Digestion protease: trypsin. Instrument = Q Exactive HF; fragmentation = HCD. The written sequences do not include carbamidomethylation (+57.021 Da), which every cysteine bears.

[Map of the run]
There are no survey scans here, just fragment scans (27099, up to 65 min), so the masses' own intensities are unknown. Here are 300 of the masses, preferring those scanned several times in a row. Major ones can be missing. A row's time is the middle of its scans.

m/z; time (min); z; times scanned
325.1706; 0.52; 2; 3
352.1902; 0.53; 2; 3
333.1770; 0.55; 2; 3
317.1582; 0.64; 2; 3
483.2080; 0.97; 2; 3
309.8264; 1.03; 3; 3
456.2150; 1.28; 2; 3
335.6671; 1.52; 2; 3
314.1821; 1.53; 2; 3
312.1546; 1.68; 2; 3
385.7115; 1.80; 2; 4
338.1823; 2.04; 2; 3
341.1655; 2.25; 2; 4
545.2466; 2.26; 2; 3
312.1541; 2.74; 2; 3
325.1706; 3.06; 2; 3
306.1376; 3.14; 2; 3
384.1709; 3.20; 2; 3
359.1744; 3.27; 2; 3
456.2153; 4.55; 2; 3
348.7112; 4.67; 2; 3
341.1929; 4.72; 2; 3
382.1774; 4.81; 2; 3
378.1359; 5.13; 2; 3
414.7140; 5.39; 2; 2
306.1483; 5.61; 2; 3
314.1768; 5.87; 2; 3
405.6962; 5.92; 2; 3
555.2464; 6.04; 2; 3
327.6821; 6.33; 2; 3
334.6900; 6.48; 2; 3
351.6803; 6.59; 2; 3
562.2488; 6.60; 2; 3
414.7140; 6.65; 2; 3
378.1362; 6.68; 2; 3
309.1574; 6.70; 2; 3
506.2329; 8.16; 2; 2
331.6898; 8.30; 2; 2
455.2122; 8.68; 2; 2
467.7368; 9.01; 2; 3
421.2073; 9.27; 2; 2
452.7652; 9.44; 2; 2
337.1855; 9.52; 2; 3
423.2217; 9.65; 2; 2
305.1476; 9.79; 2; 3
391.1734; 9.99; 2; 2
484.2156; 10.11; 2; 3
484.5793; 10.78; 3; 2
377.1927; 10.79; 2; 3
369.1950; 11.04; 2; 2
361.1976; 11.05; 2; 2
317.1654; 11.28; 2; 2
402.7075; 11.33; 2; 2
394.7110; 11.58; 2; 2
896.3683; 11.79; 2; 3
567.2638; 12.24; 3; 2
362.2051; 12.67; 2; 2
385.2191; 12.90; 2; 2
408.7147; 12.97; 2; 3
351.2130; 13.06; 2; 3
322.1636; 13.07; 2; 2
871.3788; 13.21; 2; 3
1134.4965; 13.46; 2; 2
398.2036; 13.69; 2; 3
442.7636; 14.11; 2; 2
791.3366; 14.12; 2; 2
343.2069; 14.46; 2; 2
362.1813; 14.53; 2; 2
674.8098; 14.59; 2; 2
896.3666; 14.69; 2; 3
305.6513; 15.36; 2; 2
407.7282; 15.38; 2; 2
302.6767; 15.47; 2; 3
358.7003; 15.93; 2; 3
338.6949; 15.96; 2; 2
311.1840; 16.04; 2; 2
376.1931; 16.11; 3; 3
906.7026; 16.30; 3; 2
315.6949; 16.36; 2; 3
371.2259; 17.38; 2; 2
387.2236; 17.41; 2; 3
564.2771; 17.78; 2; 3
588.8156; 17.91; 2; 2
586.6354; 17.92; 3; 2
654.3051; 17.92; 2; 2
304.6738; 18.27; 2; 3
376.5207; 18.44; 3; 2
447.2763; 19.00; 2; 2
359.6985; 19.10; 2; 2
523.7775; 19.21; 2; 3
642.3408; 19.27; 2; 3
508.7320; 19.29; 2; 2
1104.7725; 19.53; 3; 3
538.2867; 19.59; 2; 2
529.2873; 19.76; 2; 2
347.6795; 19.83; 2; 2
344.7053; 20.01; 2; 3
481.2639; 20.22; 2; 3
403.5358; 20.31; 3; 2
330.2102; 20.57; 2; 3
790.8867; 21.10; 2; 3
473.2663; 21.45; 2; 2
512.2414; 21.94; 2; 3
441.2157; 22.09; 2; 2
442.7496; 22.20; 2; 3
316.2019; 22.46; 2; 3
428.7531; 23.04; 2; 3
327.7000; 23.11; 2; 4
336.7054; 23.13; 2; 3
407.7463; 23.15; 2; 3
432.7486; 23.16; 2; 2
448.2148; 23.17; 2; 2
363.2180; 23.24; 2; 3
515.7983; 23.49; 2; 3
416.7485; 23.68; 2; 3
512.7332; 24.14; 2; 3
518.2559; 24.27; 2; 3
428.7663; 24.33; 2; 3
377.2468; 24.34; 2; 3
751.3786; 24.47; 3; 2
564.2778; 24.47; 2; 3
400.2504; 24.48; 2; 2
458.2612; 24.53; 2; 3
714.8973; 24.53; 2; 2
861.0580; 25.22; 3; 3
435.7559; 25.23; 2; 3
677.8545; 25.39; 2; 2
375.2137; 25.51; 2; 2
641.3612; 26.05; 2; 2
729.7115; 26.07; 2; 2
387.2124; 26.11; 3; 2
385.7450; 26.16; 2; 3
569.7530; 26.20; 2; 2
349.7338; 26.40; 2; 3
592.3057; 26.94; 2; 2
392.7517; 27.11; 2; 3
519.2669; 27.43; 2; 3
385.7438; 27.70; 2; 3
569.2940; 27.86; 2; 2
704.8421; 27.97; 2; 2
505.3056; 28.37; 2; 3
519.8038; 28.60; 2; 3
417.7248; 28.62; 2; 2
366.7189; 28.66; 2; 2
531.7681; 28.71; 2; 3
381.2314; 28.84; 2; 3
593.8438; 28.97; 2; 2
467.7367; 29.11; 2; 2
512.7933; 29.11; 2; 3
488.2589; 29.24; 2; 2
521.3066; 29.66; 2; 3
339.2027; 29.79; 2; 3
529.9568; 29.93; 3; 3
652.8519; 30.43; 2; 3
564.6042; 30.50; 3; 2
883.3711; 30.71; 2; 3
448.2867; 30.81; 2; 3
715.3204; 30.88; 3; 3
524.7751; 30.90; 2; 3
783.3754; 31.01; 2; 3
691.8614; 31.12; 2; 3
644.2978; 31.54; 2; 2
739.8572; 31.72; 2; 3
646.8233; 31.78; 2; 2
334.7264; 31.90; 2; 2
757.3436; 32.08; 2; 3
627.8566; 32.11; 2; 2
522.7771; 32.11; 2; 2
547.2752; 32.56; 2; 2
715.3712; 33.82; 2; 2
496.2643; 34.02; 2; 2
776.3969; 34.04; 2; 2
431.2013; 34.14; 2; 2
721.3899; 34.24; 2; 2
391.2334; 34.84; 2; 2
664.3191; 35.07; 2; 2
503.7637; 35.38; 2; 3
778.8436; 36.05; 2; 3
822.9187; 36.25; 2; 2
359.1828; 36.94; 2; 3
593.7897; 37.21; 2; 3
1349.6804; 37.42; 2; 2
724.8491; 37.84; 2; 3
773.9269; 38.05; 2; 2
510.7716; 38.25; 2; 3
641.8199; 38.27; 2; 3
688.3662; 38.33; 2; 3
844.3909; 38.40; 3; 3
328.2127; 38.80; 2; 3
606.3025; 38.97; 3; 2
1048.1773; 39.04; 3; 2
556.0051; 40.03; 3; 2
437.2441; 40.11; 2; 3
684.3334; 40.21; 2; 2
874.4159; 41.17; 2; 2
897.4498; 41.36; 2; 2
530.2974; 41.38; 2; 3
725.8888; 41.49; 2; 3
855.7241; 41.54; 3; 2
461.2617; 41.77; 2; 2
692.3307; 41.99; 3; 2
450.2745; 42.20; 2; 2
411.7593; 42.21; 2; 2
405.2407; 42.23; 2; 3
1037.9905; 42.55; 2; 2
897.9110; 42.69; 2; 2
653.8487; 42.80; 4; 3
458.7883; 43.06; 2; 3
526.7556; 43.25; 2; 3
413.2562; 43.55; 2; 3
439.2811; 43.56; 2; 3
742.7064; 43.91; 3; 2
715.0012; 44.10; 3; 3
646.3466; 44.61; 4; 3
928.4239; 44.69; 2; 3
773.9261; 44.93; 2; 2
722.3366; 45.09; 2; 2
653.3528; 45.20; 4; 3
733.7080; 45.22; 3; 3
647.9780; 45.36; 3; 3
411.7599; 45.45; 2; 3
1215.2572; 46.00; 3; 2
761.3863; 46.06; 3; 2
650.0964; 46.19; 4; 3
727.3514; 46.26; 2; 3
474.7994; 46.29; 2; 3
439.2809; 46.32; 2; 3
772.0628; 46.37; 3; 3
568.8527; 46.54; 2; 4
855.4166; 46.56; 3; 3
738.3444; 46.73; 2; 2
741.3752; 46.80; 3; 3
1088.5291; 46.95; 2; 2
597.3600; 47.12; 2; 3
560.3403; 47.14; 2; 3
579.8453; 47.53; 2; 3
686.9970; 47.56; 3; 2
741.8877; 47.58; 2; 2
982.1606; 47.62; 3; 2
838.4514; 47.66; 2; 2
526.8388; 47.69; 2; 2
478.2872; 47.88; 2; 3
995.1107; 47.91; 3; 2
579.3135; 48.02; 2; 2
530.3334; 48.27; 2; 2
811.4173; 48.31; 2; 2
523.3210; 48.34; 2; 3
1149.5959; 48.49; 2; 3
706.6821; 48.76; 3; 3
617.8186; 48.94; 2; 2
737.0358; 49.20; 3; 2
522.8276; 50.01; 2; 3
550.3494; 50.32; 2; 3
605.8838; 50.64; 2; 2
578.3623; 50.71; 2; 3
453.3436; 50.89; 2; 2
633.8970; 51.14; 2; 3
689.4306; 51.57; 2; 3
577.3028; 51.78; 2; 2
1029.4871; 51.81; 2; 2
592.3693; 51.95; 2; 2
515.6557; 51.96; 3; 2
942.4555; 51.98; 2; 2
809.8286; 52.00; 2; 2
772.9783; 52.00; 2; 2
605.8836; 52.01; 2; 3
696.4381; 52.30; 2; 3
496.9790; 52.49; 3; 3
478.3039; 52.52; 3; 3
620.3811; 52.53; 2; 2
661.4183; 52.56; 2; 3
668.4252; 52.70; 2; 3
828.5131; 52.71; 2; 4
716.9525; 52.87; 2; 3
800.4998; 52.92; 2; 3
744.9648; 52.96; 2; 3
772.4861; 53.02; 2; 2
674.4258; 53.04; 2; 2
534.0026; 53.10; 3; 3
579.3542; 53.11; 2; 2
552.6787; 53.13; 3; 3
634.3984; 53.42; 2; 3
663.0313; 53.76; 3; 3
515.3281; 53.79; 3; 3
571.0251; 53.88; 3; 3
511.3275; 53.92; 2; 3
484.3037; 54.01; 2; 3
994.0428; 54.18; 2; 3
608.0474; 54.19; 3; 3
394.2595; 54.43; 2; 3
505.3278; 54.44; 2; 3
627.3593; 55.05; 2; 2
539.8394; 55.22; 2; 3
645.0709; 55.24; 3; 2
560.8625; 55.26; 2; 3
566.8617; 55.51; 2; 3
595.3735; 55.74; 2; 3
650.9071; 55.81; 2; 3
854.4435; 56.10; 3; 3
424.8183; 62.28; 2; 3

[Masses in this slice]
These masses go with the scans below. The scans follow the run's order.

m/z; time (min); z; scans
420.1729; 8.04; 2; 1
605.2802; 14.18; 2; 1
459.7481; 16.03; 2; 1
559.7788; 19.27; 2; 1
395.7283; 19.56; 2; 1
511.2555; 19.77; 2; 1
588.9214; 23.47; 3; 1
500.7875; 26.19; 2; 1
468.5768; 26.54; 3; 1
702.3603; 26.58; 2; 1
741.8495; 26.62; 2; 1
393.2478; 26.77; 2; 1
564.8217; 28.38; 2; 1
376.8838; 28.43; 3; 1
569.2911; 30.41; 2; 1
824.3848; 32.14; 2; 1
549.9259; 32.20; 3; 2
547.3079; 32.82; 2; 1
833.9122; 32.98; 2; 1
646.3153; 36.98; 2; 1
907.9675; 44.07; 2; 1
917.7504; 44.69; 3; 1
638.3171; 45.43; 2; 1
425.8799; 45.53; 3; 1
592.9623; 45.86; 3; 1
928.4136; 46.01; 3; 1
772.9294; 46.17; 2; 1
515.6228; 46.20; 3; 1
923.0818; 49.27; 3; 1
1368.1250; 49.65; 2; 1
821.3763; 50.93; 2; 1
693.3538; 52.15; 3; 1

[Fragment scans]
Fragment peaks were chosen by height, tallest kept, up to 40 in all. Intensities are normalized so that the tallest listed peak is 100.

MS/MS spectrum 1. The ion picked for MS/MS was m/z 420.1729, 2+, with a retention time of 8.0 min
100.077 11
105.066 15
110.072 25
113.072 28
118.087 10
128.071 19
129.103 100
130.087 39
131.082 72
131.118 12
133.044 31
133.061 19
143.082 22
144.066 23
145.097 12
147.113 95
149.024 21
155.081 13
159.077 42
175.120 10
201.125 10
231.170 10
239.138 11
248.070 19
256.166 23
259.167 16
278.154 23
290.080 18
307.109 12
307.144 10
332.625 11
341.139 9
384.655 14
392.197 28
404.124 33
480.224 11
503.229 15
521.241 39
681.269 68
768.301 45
Peak assignments: 147.113 y1 | 278.154 y2 | 392.197 y3 | 521.241 y4 | 681.269 y5 | 341.139 y5(2+) | 768.301 y6 | 384.655 y6(2+) | 159.077 b2 | 129.103 y1-18 | 130.087 y1-17 | 503.229 y4-18 | 332.625 y5-17(2+) | 131.082 a2 | 248.070 SC internal | 290.080 CE internal | 404.124 CEN internal | 133.044 imm(C(cam))
Potential peptides:
- ASCENMK (prob. 99%)

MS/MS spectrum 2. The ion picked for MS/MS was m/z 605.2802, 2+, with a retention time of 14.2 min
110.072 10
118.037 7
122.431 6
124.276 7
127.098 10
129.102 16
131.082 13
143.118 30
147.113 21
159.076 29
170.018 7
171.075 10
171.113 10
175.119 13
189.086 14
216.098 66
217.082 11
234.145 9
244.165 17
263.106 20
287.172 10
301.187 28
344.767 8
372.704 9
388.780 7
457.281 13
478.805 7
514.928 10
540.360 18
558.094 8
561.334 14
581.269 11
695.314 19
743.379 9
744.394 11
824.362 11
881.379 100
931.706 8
Peak assignments: 175.119 y1 | 581.269 y5 | 695.314 y6 | 824.362 y7 | 881.379 y8 | 159.076 b2 | 216.098 b3 | 131.082 a2 | 143.118 GI-28 internal | 171.113 GI internal
Potential peptides:
- TGGIGENSSMTR (prob. 99%)

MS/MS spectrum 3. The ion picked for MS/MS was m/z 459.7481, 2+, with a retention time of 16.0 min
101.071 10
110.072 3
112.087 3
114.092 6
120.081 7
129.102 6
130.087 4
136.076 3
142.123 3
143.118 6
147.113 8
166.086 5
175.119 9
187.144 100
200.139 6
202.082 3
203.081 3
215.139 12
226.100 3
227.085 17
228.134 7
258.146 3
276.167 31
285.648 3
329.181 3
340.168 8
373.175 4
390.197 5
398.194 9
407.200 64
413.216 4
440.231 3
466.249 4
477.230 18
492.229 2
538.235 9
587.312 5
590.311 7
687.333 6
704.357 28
Peak assignments: 147.113 y1 | 390.197 y3 | 477.230 y4 | 590.311 y5 | 704.357 y6 | 215.139 b2 | 329.181 b3 | 129.102 y1-18 | 130.087 y1-17 | 258.146 y2-18 | 373.175 y3-17 | 687.333 y6-17 | 187.144 a2 | 200.139 LN-28 internal | 202.082 SN internal | 228.134 LN internal
Potential peptides:
- TLNLSNEK (prob. 99%)

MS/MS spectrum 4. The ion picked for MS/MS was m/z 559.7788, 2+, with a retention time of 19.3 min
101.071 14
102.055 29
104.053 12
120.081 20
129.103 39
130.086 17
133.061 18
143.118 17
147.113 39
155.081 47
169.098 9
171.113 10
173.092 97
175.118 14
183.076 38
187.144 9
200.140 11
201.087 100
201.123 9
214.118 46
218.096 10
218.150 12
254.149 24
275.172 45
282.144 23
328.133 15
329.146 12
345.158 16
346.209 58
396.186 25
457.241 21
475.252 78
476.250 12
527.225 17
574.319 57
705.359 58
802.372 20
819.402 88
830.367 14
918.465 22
Peak assignments: 147.113 y1 | 218.150 y2 | 275.172 y3 | 346.209 y4 | 475.252 y5 | 574.319 y6 | 705.359 y7 | 819.402 y8 | 918.465 y9 | 201.087 b2 | 129.103 y1-18 | 130.086 y1-17 | 200.140 y2-18 | 201.123 y2-17 | 457.241 y5-18 | 802.372 y8-17 | 183.076 b2-18 | 282.144 b3-18 | 396.186 b4-18 | 527.225 b5-18 | 102.055 a1 | 173.092 a2 | 143.118 AV-28 internal | 171.113 AV internal | 214.118 VN internal | 329.146 EAGA internal | 345.158 VNM internal | 104.053 imm(M)
Potential peptides:
- EAVNMVEAGAK (prob. 99%)

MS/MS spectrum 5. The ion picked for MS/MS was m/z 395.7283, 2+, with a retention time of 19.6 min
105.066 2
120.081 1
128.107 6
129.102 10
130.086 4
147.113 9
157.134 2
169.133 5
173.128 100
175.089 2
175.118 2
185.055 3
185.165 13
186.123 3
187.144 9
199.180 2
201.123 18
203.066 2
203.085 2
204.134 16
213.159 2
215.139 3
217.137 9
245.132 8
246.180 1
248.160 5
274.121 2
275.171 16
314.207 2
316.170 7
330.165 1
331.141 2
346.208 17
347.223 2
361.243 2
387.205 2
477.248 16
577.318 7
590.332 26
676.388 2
Peak assignments: 147.113 y1 | 204.134 y2 | 275.171 y3 | 346.208 y4 | 477.248 y5 | 590.332 y6 | 201.123 b2 | 314.207 b3 | 129.102 y1-18 | 130.086 y1-17 | 186.123 y2-18 | 173.128 a2 | 175.089 MA-28 internal | 203.085 MA internal | 217.137 IM-28 internal | 245.132 IM internal | 274.121 MAA internal | 316.170 IMA internal | 331.141 MAAG internal | 387.205 IMAA internal
Potential peptides:
- SIIMAAGK (prob. 99%)

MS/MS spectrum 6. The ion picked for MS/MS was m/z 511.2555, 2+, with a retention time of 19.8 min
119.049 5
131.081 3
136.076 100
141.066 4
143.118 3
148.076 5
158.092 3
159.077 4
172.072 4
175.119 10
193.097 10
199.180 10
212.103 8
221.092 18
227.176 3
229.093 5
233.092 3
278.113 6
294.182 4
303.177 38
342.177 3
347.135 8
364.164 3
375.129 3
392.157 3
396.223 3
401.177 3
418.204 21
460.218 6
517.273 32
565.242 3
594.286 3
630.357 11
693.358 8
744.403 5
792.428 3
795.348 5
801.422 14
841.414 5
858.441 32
Peak assignments: 175.119 y1 | 303.177 y3 | 418.204 y4 | 517.273 y5 | 630.357 y6 | 744.403 y7 | 801.422 y8 | 858.441 y9 | 221.092 b2 | 278.113 b3 | 392.157 b4 | 158.092 y1-17 | 401.177 y4-17 | 841.414 y9-17 | 375.129 b4-17 | 193.097 a2 | 364.164 a4 | 172.072 GN internal | 229.093 GGN internal | 342.177 GGNL internal | 136.076 imm(Y)
Potential peptides:
- YGGNLVDGAR (prob. 99%)

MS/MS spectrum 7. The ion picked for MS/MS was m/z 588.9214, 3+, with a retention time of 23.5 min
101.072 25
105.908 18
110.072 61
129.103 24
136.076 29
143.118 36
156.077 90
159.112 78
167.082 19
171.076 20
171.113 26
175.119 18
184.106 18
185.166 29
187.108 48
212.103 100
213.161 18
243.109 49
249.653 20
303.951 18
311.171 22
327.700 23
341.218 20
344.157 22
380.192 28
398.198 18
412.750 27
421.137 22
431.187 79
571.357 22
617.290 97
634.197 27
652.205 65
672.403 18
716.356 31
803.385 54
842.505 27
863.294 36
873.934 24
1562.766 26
Peak assignments: 156.077 y1 | 243.109 y2 | 344.157 y3 | 431.187 y4 | 617.290 y6 | 716.356 y7 | 803.385 y8 | 421.137 b4 | 652.205 b6 | 863.294 b8 | 171.076 b2-64 | 634.197 b6-18 | 159.112 VS-28 internal | 184.106 PN-28 internal | 187.108 VS internal | 212.103 PN internal | 311.171 PNV internal | 110.072 imm(H)
Potential peptides:
- M[+15.9949]SGECAPNVSVSVSTSH (prob. 99%)

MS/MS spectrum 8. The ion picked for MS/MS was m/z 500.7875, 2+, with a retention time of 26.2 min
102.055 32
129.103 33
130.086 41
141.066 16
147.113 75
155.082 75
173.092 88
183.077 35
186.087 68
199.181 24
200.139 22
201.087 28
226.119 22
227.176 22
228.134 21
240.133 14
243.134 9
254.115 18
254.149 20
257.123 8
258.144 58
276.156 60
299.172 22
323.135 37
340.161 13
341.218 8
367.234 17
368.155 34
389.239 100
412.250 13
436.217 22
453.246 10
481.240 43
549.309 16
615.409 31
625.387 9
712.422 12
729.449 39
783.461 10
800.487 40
Peak assignments: 147.113 y1 | 276.156 y2 | 389.239 y3 | 615.409 y5 | 729.449 y6 | 800.487 y7 | 201.087 b2 | 129.103 y1-18 | 130.086 y1-17 | 258.144 y2-18 | 712.422 y6-17 | 783.461 y7-17 | 183.077 b2-18 | 254.115 b3-18 | 368.155 b4-18 | 481.240 b5-18 | 102.055 a1 | 173.092 a2 | 186.087 AN internal | 199.181 II-28 internal | 200.139 NI-28 internal | 227.176 II internal | 228.134 NI internal | 243.134 LE internal | 257.123 AAN internal | 299.172 ANI internal | 341.218 NII internal
Potential peptides:
- EAANIILEK (prob. 99%)

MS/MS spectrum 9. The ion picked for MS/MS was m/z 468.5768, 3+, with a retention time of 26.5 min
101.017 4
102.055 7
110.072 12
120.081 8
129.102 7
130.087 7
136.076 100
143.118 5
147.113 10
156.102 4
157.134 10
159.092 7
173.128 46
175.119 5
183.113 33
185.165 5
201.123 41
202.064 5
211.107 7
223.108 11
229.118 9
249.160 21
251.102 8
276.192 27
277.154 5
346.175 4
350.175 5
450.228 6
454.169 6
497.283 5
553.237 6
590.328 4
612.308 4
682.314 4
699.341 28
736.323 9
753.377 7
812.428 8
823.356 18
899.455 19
Peak assignments: 147.113 y1 | 497.283 y4 | 612.308 y5 | 699.341 y6 | 350.175 y6(2+) | 812.428 y7 | 899.455 y8 | 450.228 y8(2+) | 229.118 b2 | 129.102 y1-18 | 130.087 y1-17 | 682.314 y6-17 | 211.107 b2-18 | 102.055 a1 | 201.123 a2 | 223.108 YS-28 internal | 249.160 LY-28 internal | 251.102 YS internal | 277.154 LY internal | 454.169 SDNH internal | 110.072 imm(H) | 136.076 imm(Y)
Potential peptides:
- EVLYSLSDNHVK (prob. 99%)

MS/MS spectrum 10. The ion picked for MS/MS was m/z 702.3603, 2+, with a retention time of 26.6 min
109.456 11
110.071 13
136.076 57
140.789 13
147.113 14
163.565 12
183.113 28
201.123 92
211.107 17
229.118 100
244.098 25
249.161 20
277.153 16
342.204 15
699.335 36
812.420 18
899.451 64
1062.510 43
Same neutral mass as scan 9, at another charge and at about the same time. The peaks in common include that scan's b2, y1, y6, y7 and y8.
Peak assignments: 147.113 y1 | 699.335 y6 | 812.420 y7 | 899.451 y8 | 1062.510 y9 | 229.118 b2 | 342.204 b3 | 211.107 b2-18 | 201.123 a2 | 277.153 LY internal | 110.071 imm(H) | 136.076 imm(Y)
Potential peptides:
- EVLYSLSDNHVK (prob. 99%)

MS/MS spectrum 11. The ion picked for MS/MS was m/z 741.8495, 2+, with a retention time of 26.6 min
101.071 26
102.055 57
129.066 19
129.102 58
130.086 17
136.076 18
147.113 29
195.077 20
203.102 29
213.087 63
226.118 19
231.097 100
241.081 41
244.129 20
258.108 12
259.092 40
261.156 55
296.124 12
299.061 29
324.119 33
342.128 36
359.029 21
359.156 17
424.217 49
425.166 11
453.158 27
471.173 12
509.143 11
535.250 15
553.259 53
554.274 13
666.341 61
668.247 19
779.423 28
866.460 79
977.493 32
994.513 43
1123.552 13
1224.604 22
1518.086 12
Peak assignments: 147.113 y1 | 261.156 y2 | 424.217 y3 | 553.259 y4 | 666.341 y5 | 779.423 y6 | 866.460 y7 | 994.513 y8 | 1123.552 y9 | 1224.604 y10 | 259.092 b2 | 129.102 y1-18 | 130.086 y1-17 | 244.129 y2-17 | 535.250 y4-18 | 977.493 y8-17 | 241.081 b2-18 | 342.128 b3-18 | 471.173 b4-18 | 102.055 a1 | 231.097 a2 | 258.108 EQ internal | 359.156 TEQ internal | 101.071 imm(Q) | 136.076 imm(Y)
Potential peptides:
- EETEQSIIEYNK (prob. 99%)

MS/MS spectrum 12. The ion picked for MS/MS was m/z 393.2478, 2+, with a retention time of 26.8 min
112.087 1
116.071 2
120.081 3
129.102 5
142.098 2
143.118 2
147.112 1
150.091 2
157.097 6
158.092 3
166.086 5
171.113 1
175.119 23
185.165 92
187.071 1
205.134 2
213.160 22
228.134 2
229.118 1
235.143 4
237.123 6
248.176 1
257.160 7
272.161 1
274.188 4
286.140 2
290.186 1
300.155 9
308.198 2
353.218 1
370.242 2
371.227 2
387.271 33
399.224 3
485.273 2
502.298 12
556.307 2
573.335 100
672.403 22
Peak assignments: 175.119 y1 | 274.188 y2 | 387.271 y3 | 502.298 y4 | 573.335 y5 | 672.403 y6 | 213.160 b2 | 399.224 b4 | 158.092 y1-17 | 257.160 y2-17 | 370.242 y3-17 | 485.273 y4-17 | 556.307 y5-17 | 185.165 a2 | 371.227 a4 | 143.118 VA-28 internal | 171.113 VA internal | 187.071 AD internal | 229.118 DL internal | 286.140 VAD internal | 300.155 ADL internal | 112.087 imm(R-17)
Potential peptides:
- LVADLVR (prob. 99%)

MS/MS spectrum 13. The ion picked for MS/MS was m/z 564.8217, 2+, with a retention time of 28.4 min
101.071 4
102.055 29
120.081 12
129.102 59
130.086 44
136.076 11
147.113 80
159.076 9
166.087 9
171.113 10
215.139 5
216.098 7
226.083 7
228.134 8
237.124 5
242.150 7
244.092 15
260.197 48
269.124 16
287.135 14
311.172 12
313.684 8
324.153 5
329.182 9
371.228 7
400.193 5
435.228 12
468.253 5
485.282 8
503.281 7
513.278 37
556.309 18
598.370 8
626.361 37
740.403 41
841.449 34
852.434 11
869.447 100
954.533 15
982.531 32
Peak assignments: 147.113 y1 | 260.197 y2 | 503.281 y4 | 400.193 b3 | 513.278 b4 | 626.361 b5 | 313.684 b5(2+) | 740.403 b6 | 869.447 b7 | 435.228 b7(2+) | 982.531 b8 | 129.102 y1-18 | 130.086 y1-17 | 371.228 y3-18 | 954.533 y8-18 | 269.124 b2-17 | 485.282 a4 | 598.370 a5 | 841.449 a7 | 556.309 precursor-17(2+) | 216.098 EN-28 internal | 226.083 EN-18 internal | 228.134 NI internal | 244.092 EN internal | 102.055 imm(E)
Potential peptides:
- RENILNELK (prob. 99%)

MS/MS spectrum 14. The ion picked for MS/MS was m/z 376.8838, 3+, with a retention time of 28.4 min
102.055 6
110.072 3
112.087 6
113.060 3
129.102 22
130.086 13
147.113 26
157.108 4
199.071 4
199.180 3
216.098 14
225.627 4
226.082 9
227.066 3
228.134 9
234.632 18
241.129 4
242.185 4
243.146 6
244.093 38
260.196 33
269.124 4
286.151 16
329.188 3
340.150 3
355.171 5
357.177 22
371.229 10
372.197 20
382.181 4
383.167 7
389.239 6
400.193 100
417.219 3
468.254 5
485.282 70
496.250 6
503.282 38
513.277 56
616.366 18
The same neutral mass as scan 13, at another charge and at about the same time. Shared peaks include that scan's b3, b4, y1, y2 and y4.
Peak assignments: 147.113 y1 | 260.196 y2 | 389.239 y3 | 503.282 y4 | 616.366 y5 | 286.151 b2 | 400.193 b3 | 513.277 b4 | 129.102 y1-18 | 130.086 y1-17 | 242.185 y2-18 | 371.229 y3-18 | 269.124 b2-17 | 382.181 b3-18 | 383.167 b3-17 | 496.250 b4-17 | 372.197 a3 | 485.282 a4 | 216.098 EN-28 internal | 226.082 EN-18 internal | 228.134 NI internal | 244.093 EN internal | 357.177 ENI internal | 102.055 imm(E) | 112.087 imm(R-17)
Potential peptides:
- RENILNELK (prob. 99%)

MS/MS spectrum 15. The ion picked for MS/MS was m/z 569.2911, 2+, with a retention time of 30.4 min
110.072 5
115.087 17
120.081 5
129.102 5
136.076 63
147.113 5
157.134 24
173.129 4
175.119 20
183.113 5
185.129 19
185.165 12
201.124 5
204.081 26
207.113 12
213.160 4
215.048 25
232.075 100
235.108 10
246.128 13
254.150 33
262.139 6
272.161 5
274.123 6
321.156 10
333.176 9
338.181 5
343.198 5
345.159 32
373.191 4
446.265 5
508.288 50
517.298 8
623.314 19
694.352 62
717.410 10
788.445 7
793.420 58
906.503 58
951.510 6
Peak assignments: 175.119 y1 | 338.181 y2 | 508.288 y4 | 623.314 y5 | 694.352 y6 | 793.420 y7 | 906.503 y8 | 232.075 b2 | 345.159 b3 | 321.156 y2-17 | 204.081 a2 | 185.165 LV-28 internal | 213.160 LV internal | 246.128 CL-28 internal | 274.123 CL internal | 373.191 CLV internal | 136.076 imm(Y)
Potential peptides:
- ACLVADGIYR (prob. 99%)
Probably co-isolated: LAYATVAIADK [z=2] - 147.113 y1 | 185.129 b2 | 262.139 y2 | 333.176 y3 | 446.265 y4 | 517.298 y5 | 717.410 y7 | 951.510 y9

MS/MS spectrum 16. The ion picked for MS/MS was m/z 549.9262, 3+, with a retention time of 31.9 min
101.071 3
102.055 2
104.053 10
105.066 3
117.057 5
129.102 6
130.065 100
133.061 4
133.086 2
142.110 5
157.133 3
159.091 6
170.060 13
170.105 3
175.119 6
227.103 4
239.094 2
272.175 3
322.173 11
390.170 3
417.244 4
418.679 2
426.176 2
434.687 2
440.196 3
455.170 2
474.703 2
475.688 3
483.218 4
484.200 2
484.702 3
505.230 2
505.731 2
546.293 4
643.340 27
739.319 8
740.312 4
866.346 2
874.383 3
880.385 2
Peak assignments: 175.119 y1 | 417.244 y3 | 546.293 y4 | 643.340 y5 | 322.173 y5(2+) | 874.383 b8 | 102.055 imm(E) | 104.053 imm(M) | 159.091 imm(W)
Potential peptides:
- SCKPWSGAMPEIER (prob. 90%)

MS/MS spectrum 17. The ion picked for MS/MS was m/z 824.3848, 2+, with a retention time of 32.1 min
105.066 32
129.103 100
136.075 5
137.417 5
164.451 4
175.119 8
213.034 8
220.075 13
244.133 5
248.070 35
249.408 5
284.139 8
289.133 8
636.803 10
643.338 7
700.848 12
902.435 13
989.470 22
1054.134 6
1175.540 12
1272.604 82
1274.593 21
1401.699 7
Peak assignments: 175.119 y1 | 643.338 y5 | 902.435 y8 | 989.470 y9 | 1175.540 y10 | 1272.604 y11 | 636.803 y11(2+) | 700.848 y12(2+) | 248.070 b2 | 220.075 a2 | 284.139 PW internal | 289.133 CK internal
Potential peptides:
- SCKPWSGAMPEIER (prob. 99%)

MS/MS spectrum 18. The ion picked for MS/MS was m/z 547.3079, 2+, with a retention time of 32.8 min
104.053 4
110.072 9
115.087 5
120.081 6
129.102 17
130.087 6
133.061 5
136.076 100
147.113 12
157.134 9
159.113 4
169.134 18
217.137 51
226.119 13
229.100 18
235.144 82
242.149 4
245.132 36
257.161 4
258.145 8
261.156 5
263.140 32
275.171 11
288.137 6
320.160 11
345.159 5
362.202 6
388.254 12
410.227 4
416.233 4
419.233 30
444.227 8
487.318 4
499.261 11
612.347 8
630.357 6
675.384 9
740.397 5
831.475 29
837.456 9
Peak assignments: 147.113 y1 | 275.171 y2 | 388.254 y3 | 487.318 y4 | 675.384 y6 | 831.475 y8 | 263.140 b2 | 320.160 b3 | 419.233 b4 | 129.102 y1-18 | 130.087 y1-17 | 257.161 y2-18 | 258.145 y2-17 | 235.144 a2 | 242.149 IQ internal | 288.137 VGM internal | 345.159 GVGM internal | 104.053 imm(M) | 136.076 imm(Y)
Potential peptides:
- YVGVGMVIQK (prob. 99%)

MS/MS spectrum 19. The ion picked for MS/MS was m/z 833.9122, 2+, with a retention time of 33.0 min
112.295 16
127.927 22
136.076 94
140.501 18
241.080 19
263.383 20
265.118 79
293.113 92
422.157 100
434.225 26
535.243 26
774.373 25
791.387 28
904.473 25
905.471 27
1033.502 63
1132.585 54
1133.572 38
Peak assignments: 434.225 y4 | 791.387 y7 | 904.473 y8 | 1033.502 y9 | 1132.585 y10 | 293.113 b2 | 422.157 b3 | 535.243 b4 | 774.373 y7-17 | 265.118 a2 | 136.076 imm(Y) | 905.471 y8+i
Potential peptides:
- YEELVEIQTQTGEK (prob. 99%)

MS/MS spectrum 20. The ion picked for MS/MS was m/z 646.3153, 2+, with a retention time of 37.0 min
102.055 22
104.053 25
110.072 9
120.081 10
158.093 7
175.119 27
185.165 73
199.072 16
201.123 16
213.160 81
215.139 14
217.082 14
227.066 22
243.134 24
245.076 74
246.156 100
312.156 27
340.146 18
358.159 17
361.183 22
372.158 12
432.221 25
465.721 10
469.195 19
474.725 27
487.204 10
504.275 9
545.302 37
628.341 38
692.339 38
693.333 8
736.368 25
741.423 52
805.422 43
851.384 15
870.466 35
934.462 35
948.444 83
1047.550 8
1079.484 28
Peak assignments: 175.119 y1 | 246.156 y2 | 361.183 y3 | 432.221 y4 | 545.302 y5 | 692.339 y6 | 805.422 y7 | 934.462 y8 | 1047.550 y9 | 245.076 b2 | 358.159 b3 | 487.204 b4 | 158.093 y1-17 | 628.341 y6-64 | 741.423 y7-64 | 870.466 y8-64 | 227.066 b2-18 | 340.146 b3-18 | 469.195 b4-18 | 102.055 a1 | 217.082 a2 | 215.139 IE-28 internal | 243.134 IE internal | 104.053 imm(M)
Potential peptides:
- EDIELM[+15.9949]LADAR (prob. 99%)

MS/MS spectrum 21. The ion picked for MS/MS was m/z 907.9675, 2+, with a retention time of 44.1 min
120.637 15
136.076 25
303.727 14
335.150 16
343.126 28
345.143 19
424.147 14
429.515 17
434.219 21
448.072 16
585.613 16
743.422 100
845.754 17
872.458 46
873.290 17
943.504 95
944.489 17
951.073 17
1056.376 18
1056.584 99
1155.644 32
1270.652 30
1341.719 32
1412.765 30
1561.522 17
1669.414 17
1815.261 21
Peak assignments: 335.150 y2 | 434.219 y3 | 743.422 y6 | 872.458 y7 | 943.504 y8 | 1056.584 y9 | 1155.644 y10 | 1341.719 y12 | 1412.765 y13 | 345.143 DSAA internal
Potential peptides:
- ISDSAADVLAEPIVVCR (prob. 99%)

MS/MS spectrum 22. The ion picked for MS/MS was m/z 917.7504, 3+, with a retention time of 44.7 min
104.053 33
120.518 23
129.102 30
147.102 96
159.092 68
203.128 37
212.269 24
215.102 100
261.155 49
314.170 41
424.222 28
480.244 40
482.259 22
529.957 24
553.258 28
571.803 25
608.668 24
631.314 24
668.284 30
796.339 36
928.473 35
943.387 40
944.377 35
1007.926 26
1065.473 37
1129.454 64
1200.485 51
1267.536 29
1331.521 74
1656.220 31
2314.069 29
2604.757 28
Peak assignments: 261.155 y2 | 424.222 y3 | 553.258 y4 | 668.284 y5 | 796.339 y6 | 943.387 y7 | 1129.454 y8 | 1200.485 y9 | 1331.521 y10 | 215.102 b2 | 314.170 b3 | 482.259 b5 | 129.102 y1-18 | 1267.536 y10-64 | 480.244 PAPDV internal | 104.053 imm(M) | 159.092 imm(W)
Potential peptides:
- VDVPAPDVNTNGQIMAWM[+15.9949]QDEYNK (prob. 99%)

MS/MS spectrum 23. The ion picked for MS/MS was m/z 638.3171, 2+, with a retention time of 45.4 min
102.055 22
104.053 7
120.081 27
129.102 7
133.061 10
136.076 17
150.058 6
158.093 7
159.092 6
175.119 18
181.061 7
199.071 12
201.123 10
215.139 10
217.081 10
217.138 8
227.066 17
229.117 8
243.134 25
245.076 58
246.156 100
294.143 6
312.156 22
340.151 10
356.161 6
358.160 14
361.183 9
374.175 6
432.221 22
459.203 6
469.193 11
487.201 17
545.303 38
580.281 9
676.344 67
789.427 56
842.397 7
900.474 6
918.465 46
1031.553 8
Relative to scan 20, this peptide measures about 16.00 Da lighter. Shared peaks include scan 20's b2, b3, b4, y1, y2, y3, y4 and y5. Shifted by that mass: that scan's y6 to 676.344, y7 to 789.427, y8 to 918.465, y9 to 1031.553.
Peak assignments: 175.119 y1 | 246.156 y2 | 361.183 y3 | 432.221 y4 | 545.303 y5 | 676.344 y6 | 789.427 y7 | 918.465 y8 | 1031.553 y9 | 245.076 b2 | 358.160 b3 | 487.201 b4 | 158.093 y1-17 | 227.066 b2-18 | 340.151 b3-18 | 469.193 b4-18 | 102.055 a1 | 217.081 a2 | 201.123 DI-28 internal | 215.139 IE-28 internal | 229.117 DI internal | 243.134 IE internal | 356.161 ELM-18 internal | 374.175 ELM internal | 104.053 imm(M)
Potential peptides:
- EDIELMLADAR (prob. 99%)

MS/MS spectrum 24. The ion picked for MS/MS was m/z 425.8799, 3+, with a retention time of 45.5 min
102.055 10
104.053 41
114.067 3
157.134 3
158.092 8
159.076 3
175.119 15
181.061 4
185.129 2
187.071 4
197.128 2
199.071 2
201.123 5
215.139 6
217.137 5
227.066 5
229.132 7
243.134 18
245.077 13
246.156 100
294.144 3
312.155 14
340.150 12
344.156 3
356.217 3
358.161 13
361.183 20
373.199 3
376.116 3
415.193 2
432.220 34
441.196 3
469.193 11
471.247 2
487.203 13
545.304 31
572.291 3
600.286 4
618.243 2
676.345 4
Same neutral mass as scan 23, in a different charge state and at about the same time. Shared peaks include that scan's b3, b4, y1, y2, y3, y4, y5 and y6.
Peak assignments: 175.119 y1 | 246.156 y2 | 361.183 y3 | 432.220 y4 | 545.304 y5 | 676.345 y6 | 245.077 b2 | 358.161 b3 | 487.203 b4 | 600.286 b5 | 158.092 y1-17 | 229.132 y2-17 | 344.156 y3-17 | 415.193 y4-17 | 227.066 b2-18 | 340.150 b3-18 | 469.193 b4-18 | 102.055 a1 | 572.291 a5 | 157.134 LA-28 internal | 159.076 AD-28 internal | 185.129 LA internal | 187.071 AD internal | 215.139 IE-28 internal | 243.134 IE internal | 356.217 IEL internal | 471.247 DIEL internal | 104.053 imm(M)
Potential peptides:
- EDIELMLADAR (prob. 99%)

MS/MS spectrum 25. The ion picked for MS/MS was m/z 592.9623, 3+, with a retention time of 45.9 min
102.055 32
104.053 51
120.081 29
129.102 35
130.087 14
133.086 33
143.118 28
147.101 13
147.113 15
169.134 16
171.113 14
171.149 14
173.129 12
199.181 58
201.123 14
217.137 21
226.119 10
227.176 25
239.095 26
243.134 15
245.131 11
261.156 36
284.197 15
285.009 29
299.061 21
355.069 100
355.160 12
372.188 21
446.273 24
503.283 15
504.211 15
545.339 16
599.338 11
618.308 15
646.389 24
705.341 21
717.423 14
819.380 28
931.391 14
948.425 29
Peak assignments: 147.113 y1 | 261.156 y2 | 503.283 y4 | 618.308 y5 | 705.341 y6 | 819.380 y7 | 948.425 y8 | 227.176 b2 | 284.197 b3 | 599.338 b6 | 129.102 y1-18 | 130.087 y1-17 | 372.188 y3-18 | 931.391 y8-17 | 199.181 a2 | 102.055 imm(E) | 104.053 imm(M)
Potential peptides:
- ILGISDMVENSDLENK (prob. 99%)

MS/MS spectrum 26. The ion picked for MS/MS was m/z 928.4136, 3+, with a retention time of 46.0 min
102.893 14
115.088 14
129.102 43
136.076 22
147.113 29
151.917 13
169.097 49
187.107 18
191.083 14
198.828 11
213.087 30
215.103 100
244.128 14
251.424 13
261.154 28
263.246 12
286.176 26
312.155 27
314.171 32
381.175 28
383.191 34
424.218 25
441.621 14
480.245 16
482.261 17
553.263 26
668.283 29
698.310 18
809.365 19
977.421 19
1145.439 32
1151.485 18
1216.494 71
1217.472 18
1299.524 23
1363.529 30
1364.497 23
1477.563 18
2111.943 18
Peak assignments: 147.113 y1 | 261.154 y2 | 424.218 y3 | 553.263 y4 | 668.283 y5 | 1216.494 y9 | 1363.529 y10 | 1151.485 y19(2+) | 215.103 b2 | 314.171 b3 | 482.261 b5 | 129.102 y1-18 | 244.128 y2-17 | 1299.524 y10-64 | 187.107 a2 | 286.176 a3 | 169.097 PA internal | 213.087 PD internal | 312.155 DVP internal | 381.175 PAPD internal | 383.191 DVPA internal | 480.245 PAPDV internal | 136.076 imm(Y)
Potential peptides:
- VDVPAPDVNTNGQIM[+15.9949]AW[+31.9898]MQDEYNK (prob. 30%)
- VDVPAPDVNTNGQIM[+15.9949]AWM[+31.9898]QDEYNK (prob. 10%)

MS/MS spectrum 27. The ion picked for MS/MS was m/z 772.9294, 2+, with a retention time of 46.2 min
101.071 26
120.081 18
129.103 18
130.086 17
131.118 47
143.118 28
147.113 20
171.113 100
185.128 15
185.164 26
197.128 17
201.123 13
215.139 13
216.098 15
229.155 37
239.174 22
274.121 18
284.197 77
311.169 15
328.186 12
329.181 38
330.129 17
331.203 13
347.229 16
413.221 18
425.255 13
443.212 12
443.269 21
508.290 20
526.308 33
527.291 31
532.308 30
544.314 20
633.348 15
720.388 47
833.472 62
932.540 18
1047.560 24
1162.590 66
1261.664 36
Peak assignments: 147.113 y1 | 347.229 y3 | 532.308 y5 | 720.388 y7 | 833.472 y8 | 932.540 y9 | 1047.560 y10 | 1162.590 y11 | 1261.664 y12 | 171.113 b2 | 284.197 b3 | 129.103 y1-18 | 130.086 y1-17 | 143.118 a2 | 185.128 AL internal | 201.123 IS internal | 216.098 QS internal | 311.169 QSL-18 internal | 328.186 LVD internal | 329.181 QSL internal | 330.129 VDD internal | 443.212 LVDD internal | 101.071 imm(Q)
Potential peptides:
- VALVDDVISTGQSLK (prob. 99%)

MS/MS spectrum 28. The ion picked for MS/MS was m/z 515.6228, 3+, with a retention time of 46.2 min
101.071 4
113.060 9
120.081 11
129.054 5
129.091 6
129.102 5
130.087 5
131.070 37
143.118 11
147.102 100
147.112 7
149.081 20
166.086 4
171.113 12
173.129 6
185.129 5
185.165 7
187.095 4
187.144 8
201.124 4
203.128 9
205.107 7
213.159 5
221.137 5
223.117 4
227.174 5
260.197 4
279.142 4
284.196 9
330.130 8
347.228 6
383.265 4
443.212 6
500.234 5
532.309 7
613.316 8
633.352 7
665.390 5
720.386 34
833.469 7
The same neutral mass as scan 27, in a different charge state and at about the same time. Shared peaks include that scan's b2, b3, y1, y3, y5, y7 and y8.
Peak assignments: 147.112 y1 | 260.197 y2 | 347.228 y3 | 532.309 y5 | 633.352 y6 | 720.386 y7 | 833.469 y8 | 171.113 b2 | 284.196 b3 | 383.265 b4 | 613.316 b6 | 129.102 y1-18 | 130.087 y1-17 | 143.118 a2 | 330.130 VDD internal | 443.212 LVDD internal | 101.071 imm(Q)
Potential peptides:
- VALVDDVISTGQSLK (prob. 99%)

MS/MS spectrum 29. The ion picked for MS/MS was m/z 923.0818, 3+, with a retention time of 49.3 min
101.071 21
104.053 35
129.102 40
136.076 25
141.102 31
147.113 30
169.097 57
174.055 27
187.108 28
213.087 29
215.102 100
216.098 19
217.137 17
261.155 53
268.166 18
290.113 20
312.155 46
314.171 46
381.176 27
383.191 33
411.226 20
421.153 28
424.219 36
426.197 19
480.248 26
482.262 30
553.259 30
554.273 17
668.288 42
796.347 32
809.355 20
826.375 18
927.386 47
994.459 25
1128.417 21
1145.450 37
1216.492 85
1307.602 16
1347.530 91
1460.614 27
Relative to scan 22, this peptide measures about 15.99 Da heavier. The peaks in common include scan 22's b2, b3, b5, y2, y3, y4, y5 and y6. Shifted by that mass: that scan's y8 to 1145.450, y9 to 1216.492, y10 to 1347.530.
Peak assignments: 147.113 y1 | 261.155 y2 | 424.219 y3 | 553.259 y4 | 668.288 y5 | 796.347 y6 | 1145.450 y8 | 1216.492 y9 | 1347.530 y10 | 1460.614 y11 | 215.102 b2 | 314.171 b3 | 411.226 b4 | 482.262 b5 | 129.102 y1-18 | 187.108 a2 | 141.102 PA-28 internal | 169.097 PA internal | 213.087 PD internal | 216.098 NT internal | 268.166 VPA internal | 312.155 DVP internal | 381.176 PAPD internal | 383.191 DVPA internal | 421.153 AW[+15.9949]M[+15.9949] internal | 426.197 PDVN internal | 480.248 PAPDV internal | 101.071 imm(Q) | 104.053 imm(M) | 136.076 imm(Y)
Potential peptides:
- VDVPAPDVNTNGQIMAW[+15.9949]M[+15.9949]QDEYNK (prob. 98%)

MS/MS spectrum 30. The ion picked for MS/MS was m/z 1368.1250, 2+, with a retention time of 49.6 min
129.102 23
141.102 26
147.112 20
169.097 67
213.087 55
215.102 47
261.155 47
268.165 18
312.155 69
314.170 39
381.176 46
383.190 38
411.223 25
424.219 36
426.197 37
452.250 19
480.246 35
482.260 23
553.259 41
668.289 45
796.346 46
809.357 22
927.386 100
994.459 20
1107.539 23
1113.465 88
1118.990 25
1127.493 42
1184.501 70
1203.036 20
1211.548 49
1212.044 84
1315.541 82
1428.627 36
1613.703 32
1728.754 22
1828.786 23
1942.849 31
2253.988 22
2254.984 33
Relative to scan 22, the neutral mass is about 15.99 Da lighter. The peaks in common include that scan's b2, b3, b5, y2, y3, y4, y5 and y6. Shifted by that mass: scan 22's y7 to 927.386, y8 to 1113.465, y9 to 1184.501, y10 to 1315.541.
Peak assignments: 147.112 y1 | 261.155 y2 | 424.219 y3 | 553.259 y4 | 668.289 y5 | 796.346 y6 | 927.386 y7 | 1113.465 y8 | 1184.501 y9 | 1315.541 y10 | 1428.627 y11 | 1613.703 y13 | 1828.786 y15 | 1942.849 y16 | 2253.988 y19 | 1127.493 y19(2+) | 1211.548 y21(2+) | 215.102 b2 | 314.170 b3 | 411.223 b4 | 482.260 b5 | 129.102 y1-18 | 1118.990 y19-17(2+) | 1203.036 y21-17(2+) | 141.102 PA-28 internal | 169.097 PA internal | 213.087 PD internal | 268.165 VPA internal | 312.155 DVP internal | 381.176 PAPD internal | 383.190 DVPA internal | 426.197 PDVN internal | 480.246 PAPDV internal | 1212.044 y21(2+)+i | 2254.984 y19+i
Potential peptides:
- VDVPAPDVNTNGQIMAWMQDEYNK (prob. 99%)

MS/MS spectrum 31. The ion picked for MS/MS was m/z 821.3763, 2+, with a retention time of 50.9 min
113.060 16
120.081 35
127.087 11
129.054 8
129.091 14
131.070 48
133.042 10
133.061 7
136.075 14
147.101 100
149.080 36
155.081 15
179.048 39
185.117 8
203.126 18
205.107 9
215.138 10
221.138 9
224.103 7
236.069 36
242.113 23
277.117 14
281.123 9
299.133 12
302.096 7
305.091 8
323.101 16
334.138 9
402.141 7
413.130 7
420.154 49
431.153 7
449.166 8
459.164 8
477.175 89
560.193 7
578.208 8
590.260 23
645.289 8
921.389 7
Peak assignments: 179.048 y1 | 236.069 y2 | 323.101 y3 | 420.154 y4 | 477.175 y5 | 590.260 y6 | 277.117 b2 | 449.166 b4 | 578.208 b5 | 305.091 y3-18 | 402.141 y4-18 | 459.164 y5-18 | 431.153 b4-18 | 560.193 b5-18 | 921.389 b8-18 | 127.087 GP-28 internal | 155.081 GP internal | 215.138 IT internal | 224.103 GPS-18 internal | 242.113 GPS internal | 299.133 GPSG internal | 302.096 EDG internal | 334.138 GEF internal | 120.081 imm(F) | 133.042 imm(C(cam))
Potential peptides:
- FEDGEFITLLGPSGC (prob. 99%)

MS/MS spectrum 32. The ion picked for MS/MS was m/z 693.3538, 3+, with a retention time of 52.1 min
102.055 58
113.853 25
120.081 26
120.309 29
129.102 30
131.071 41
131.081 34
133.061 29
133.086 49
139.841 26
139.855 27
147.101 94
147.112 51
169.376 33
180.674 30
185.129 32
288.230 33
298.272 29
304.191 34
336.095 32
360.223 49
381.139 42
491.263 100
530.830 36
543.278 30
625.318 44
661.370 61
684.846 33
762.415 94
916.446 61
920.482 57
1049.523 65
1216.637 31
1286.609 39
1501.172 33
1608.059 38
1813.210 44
Peak assignments: 147.112 y1 | 360.223 y3 | 491.263 y4 | 661.370 y6 | 762.415 y7 | 920.482 y9 | 1049.523 y10 | 916.446 b9 | 129.102 y1-18 | 625.318 b6-18 | 102.055 a1 | 185.129 AI internal
Potential peptides:
- EGETLLMAAIESATGIMNVK (prob. 90%)

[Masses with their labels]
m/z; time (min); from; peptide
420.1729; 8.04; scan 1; ASCENMK
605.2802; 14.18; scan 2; TGGIGENSSMTR
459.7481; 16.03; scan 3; TLNLSNEK
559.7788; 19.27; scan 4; EAVNMVEAGAK
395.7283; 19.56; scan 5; SIIMAAGK
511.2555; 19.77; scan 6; YGGNLVDGAR
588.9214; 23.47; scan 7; M[+15.9949]SGECAPNVSVSVSTSH
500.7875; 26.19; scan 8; EAANIILEK
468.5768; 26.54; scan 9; EVLYSLSDNHVK
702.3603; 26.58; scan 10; EVLYSLSDNHVK
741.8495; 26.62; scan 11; EETEQSIIEYNK
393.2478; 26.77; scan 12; LVADLVR
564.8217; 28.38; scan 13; RENILNELK
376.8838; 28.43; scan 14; RENILNELK
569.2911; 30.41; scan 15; ACLVADGIYR
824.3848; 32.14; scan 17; SCKPWSGAMPEIER
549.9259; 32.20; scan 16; SCKPWSGAMPEIER
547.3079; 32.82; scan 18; YVGVGMVIQK
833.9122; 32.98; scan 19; YEELVEIQTQTGEK
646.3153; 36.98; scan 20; EDIELM[+15.9949]LADAR
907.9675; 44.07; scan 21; ISDSAADVLAEPIVVCR
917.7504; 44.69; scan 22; VDVPAPDVNTNGQIMAWM[+15.9949]QDEYNK
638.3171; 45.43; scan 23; EDIELMLADAR
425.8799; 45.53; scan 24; EDIELMLADAR
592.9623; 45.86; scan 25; ILGISDMVENSDLENK
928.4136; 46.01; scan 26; VDVPAPDVNTNGQIM[+15.9949]AW[+31.9898]MQDEYNK (only a guess)
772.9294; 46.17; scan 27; VALVDDVISTGQSLK
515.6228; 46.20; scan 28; VALVDDVISTGQSLK
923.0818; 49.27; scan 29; VDVPAPDVNTNGQIMAW[+15.9949]M[+15.9949]QDEYNK
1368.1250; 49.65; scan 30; VDVPAPDVNTNGQIMAWMQDEYNK
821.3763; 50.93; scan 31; FEDGEFITLLGPSGC
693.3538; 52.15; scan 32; EGETLLMAAIESATGIMNVK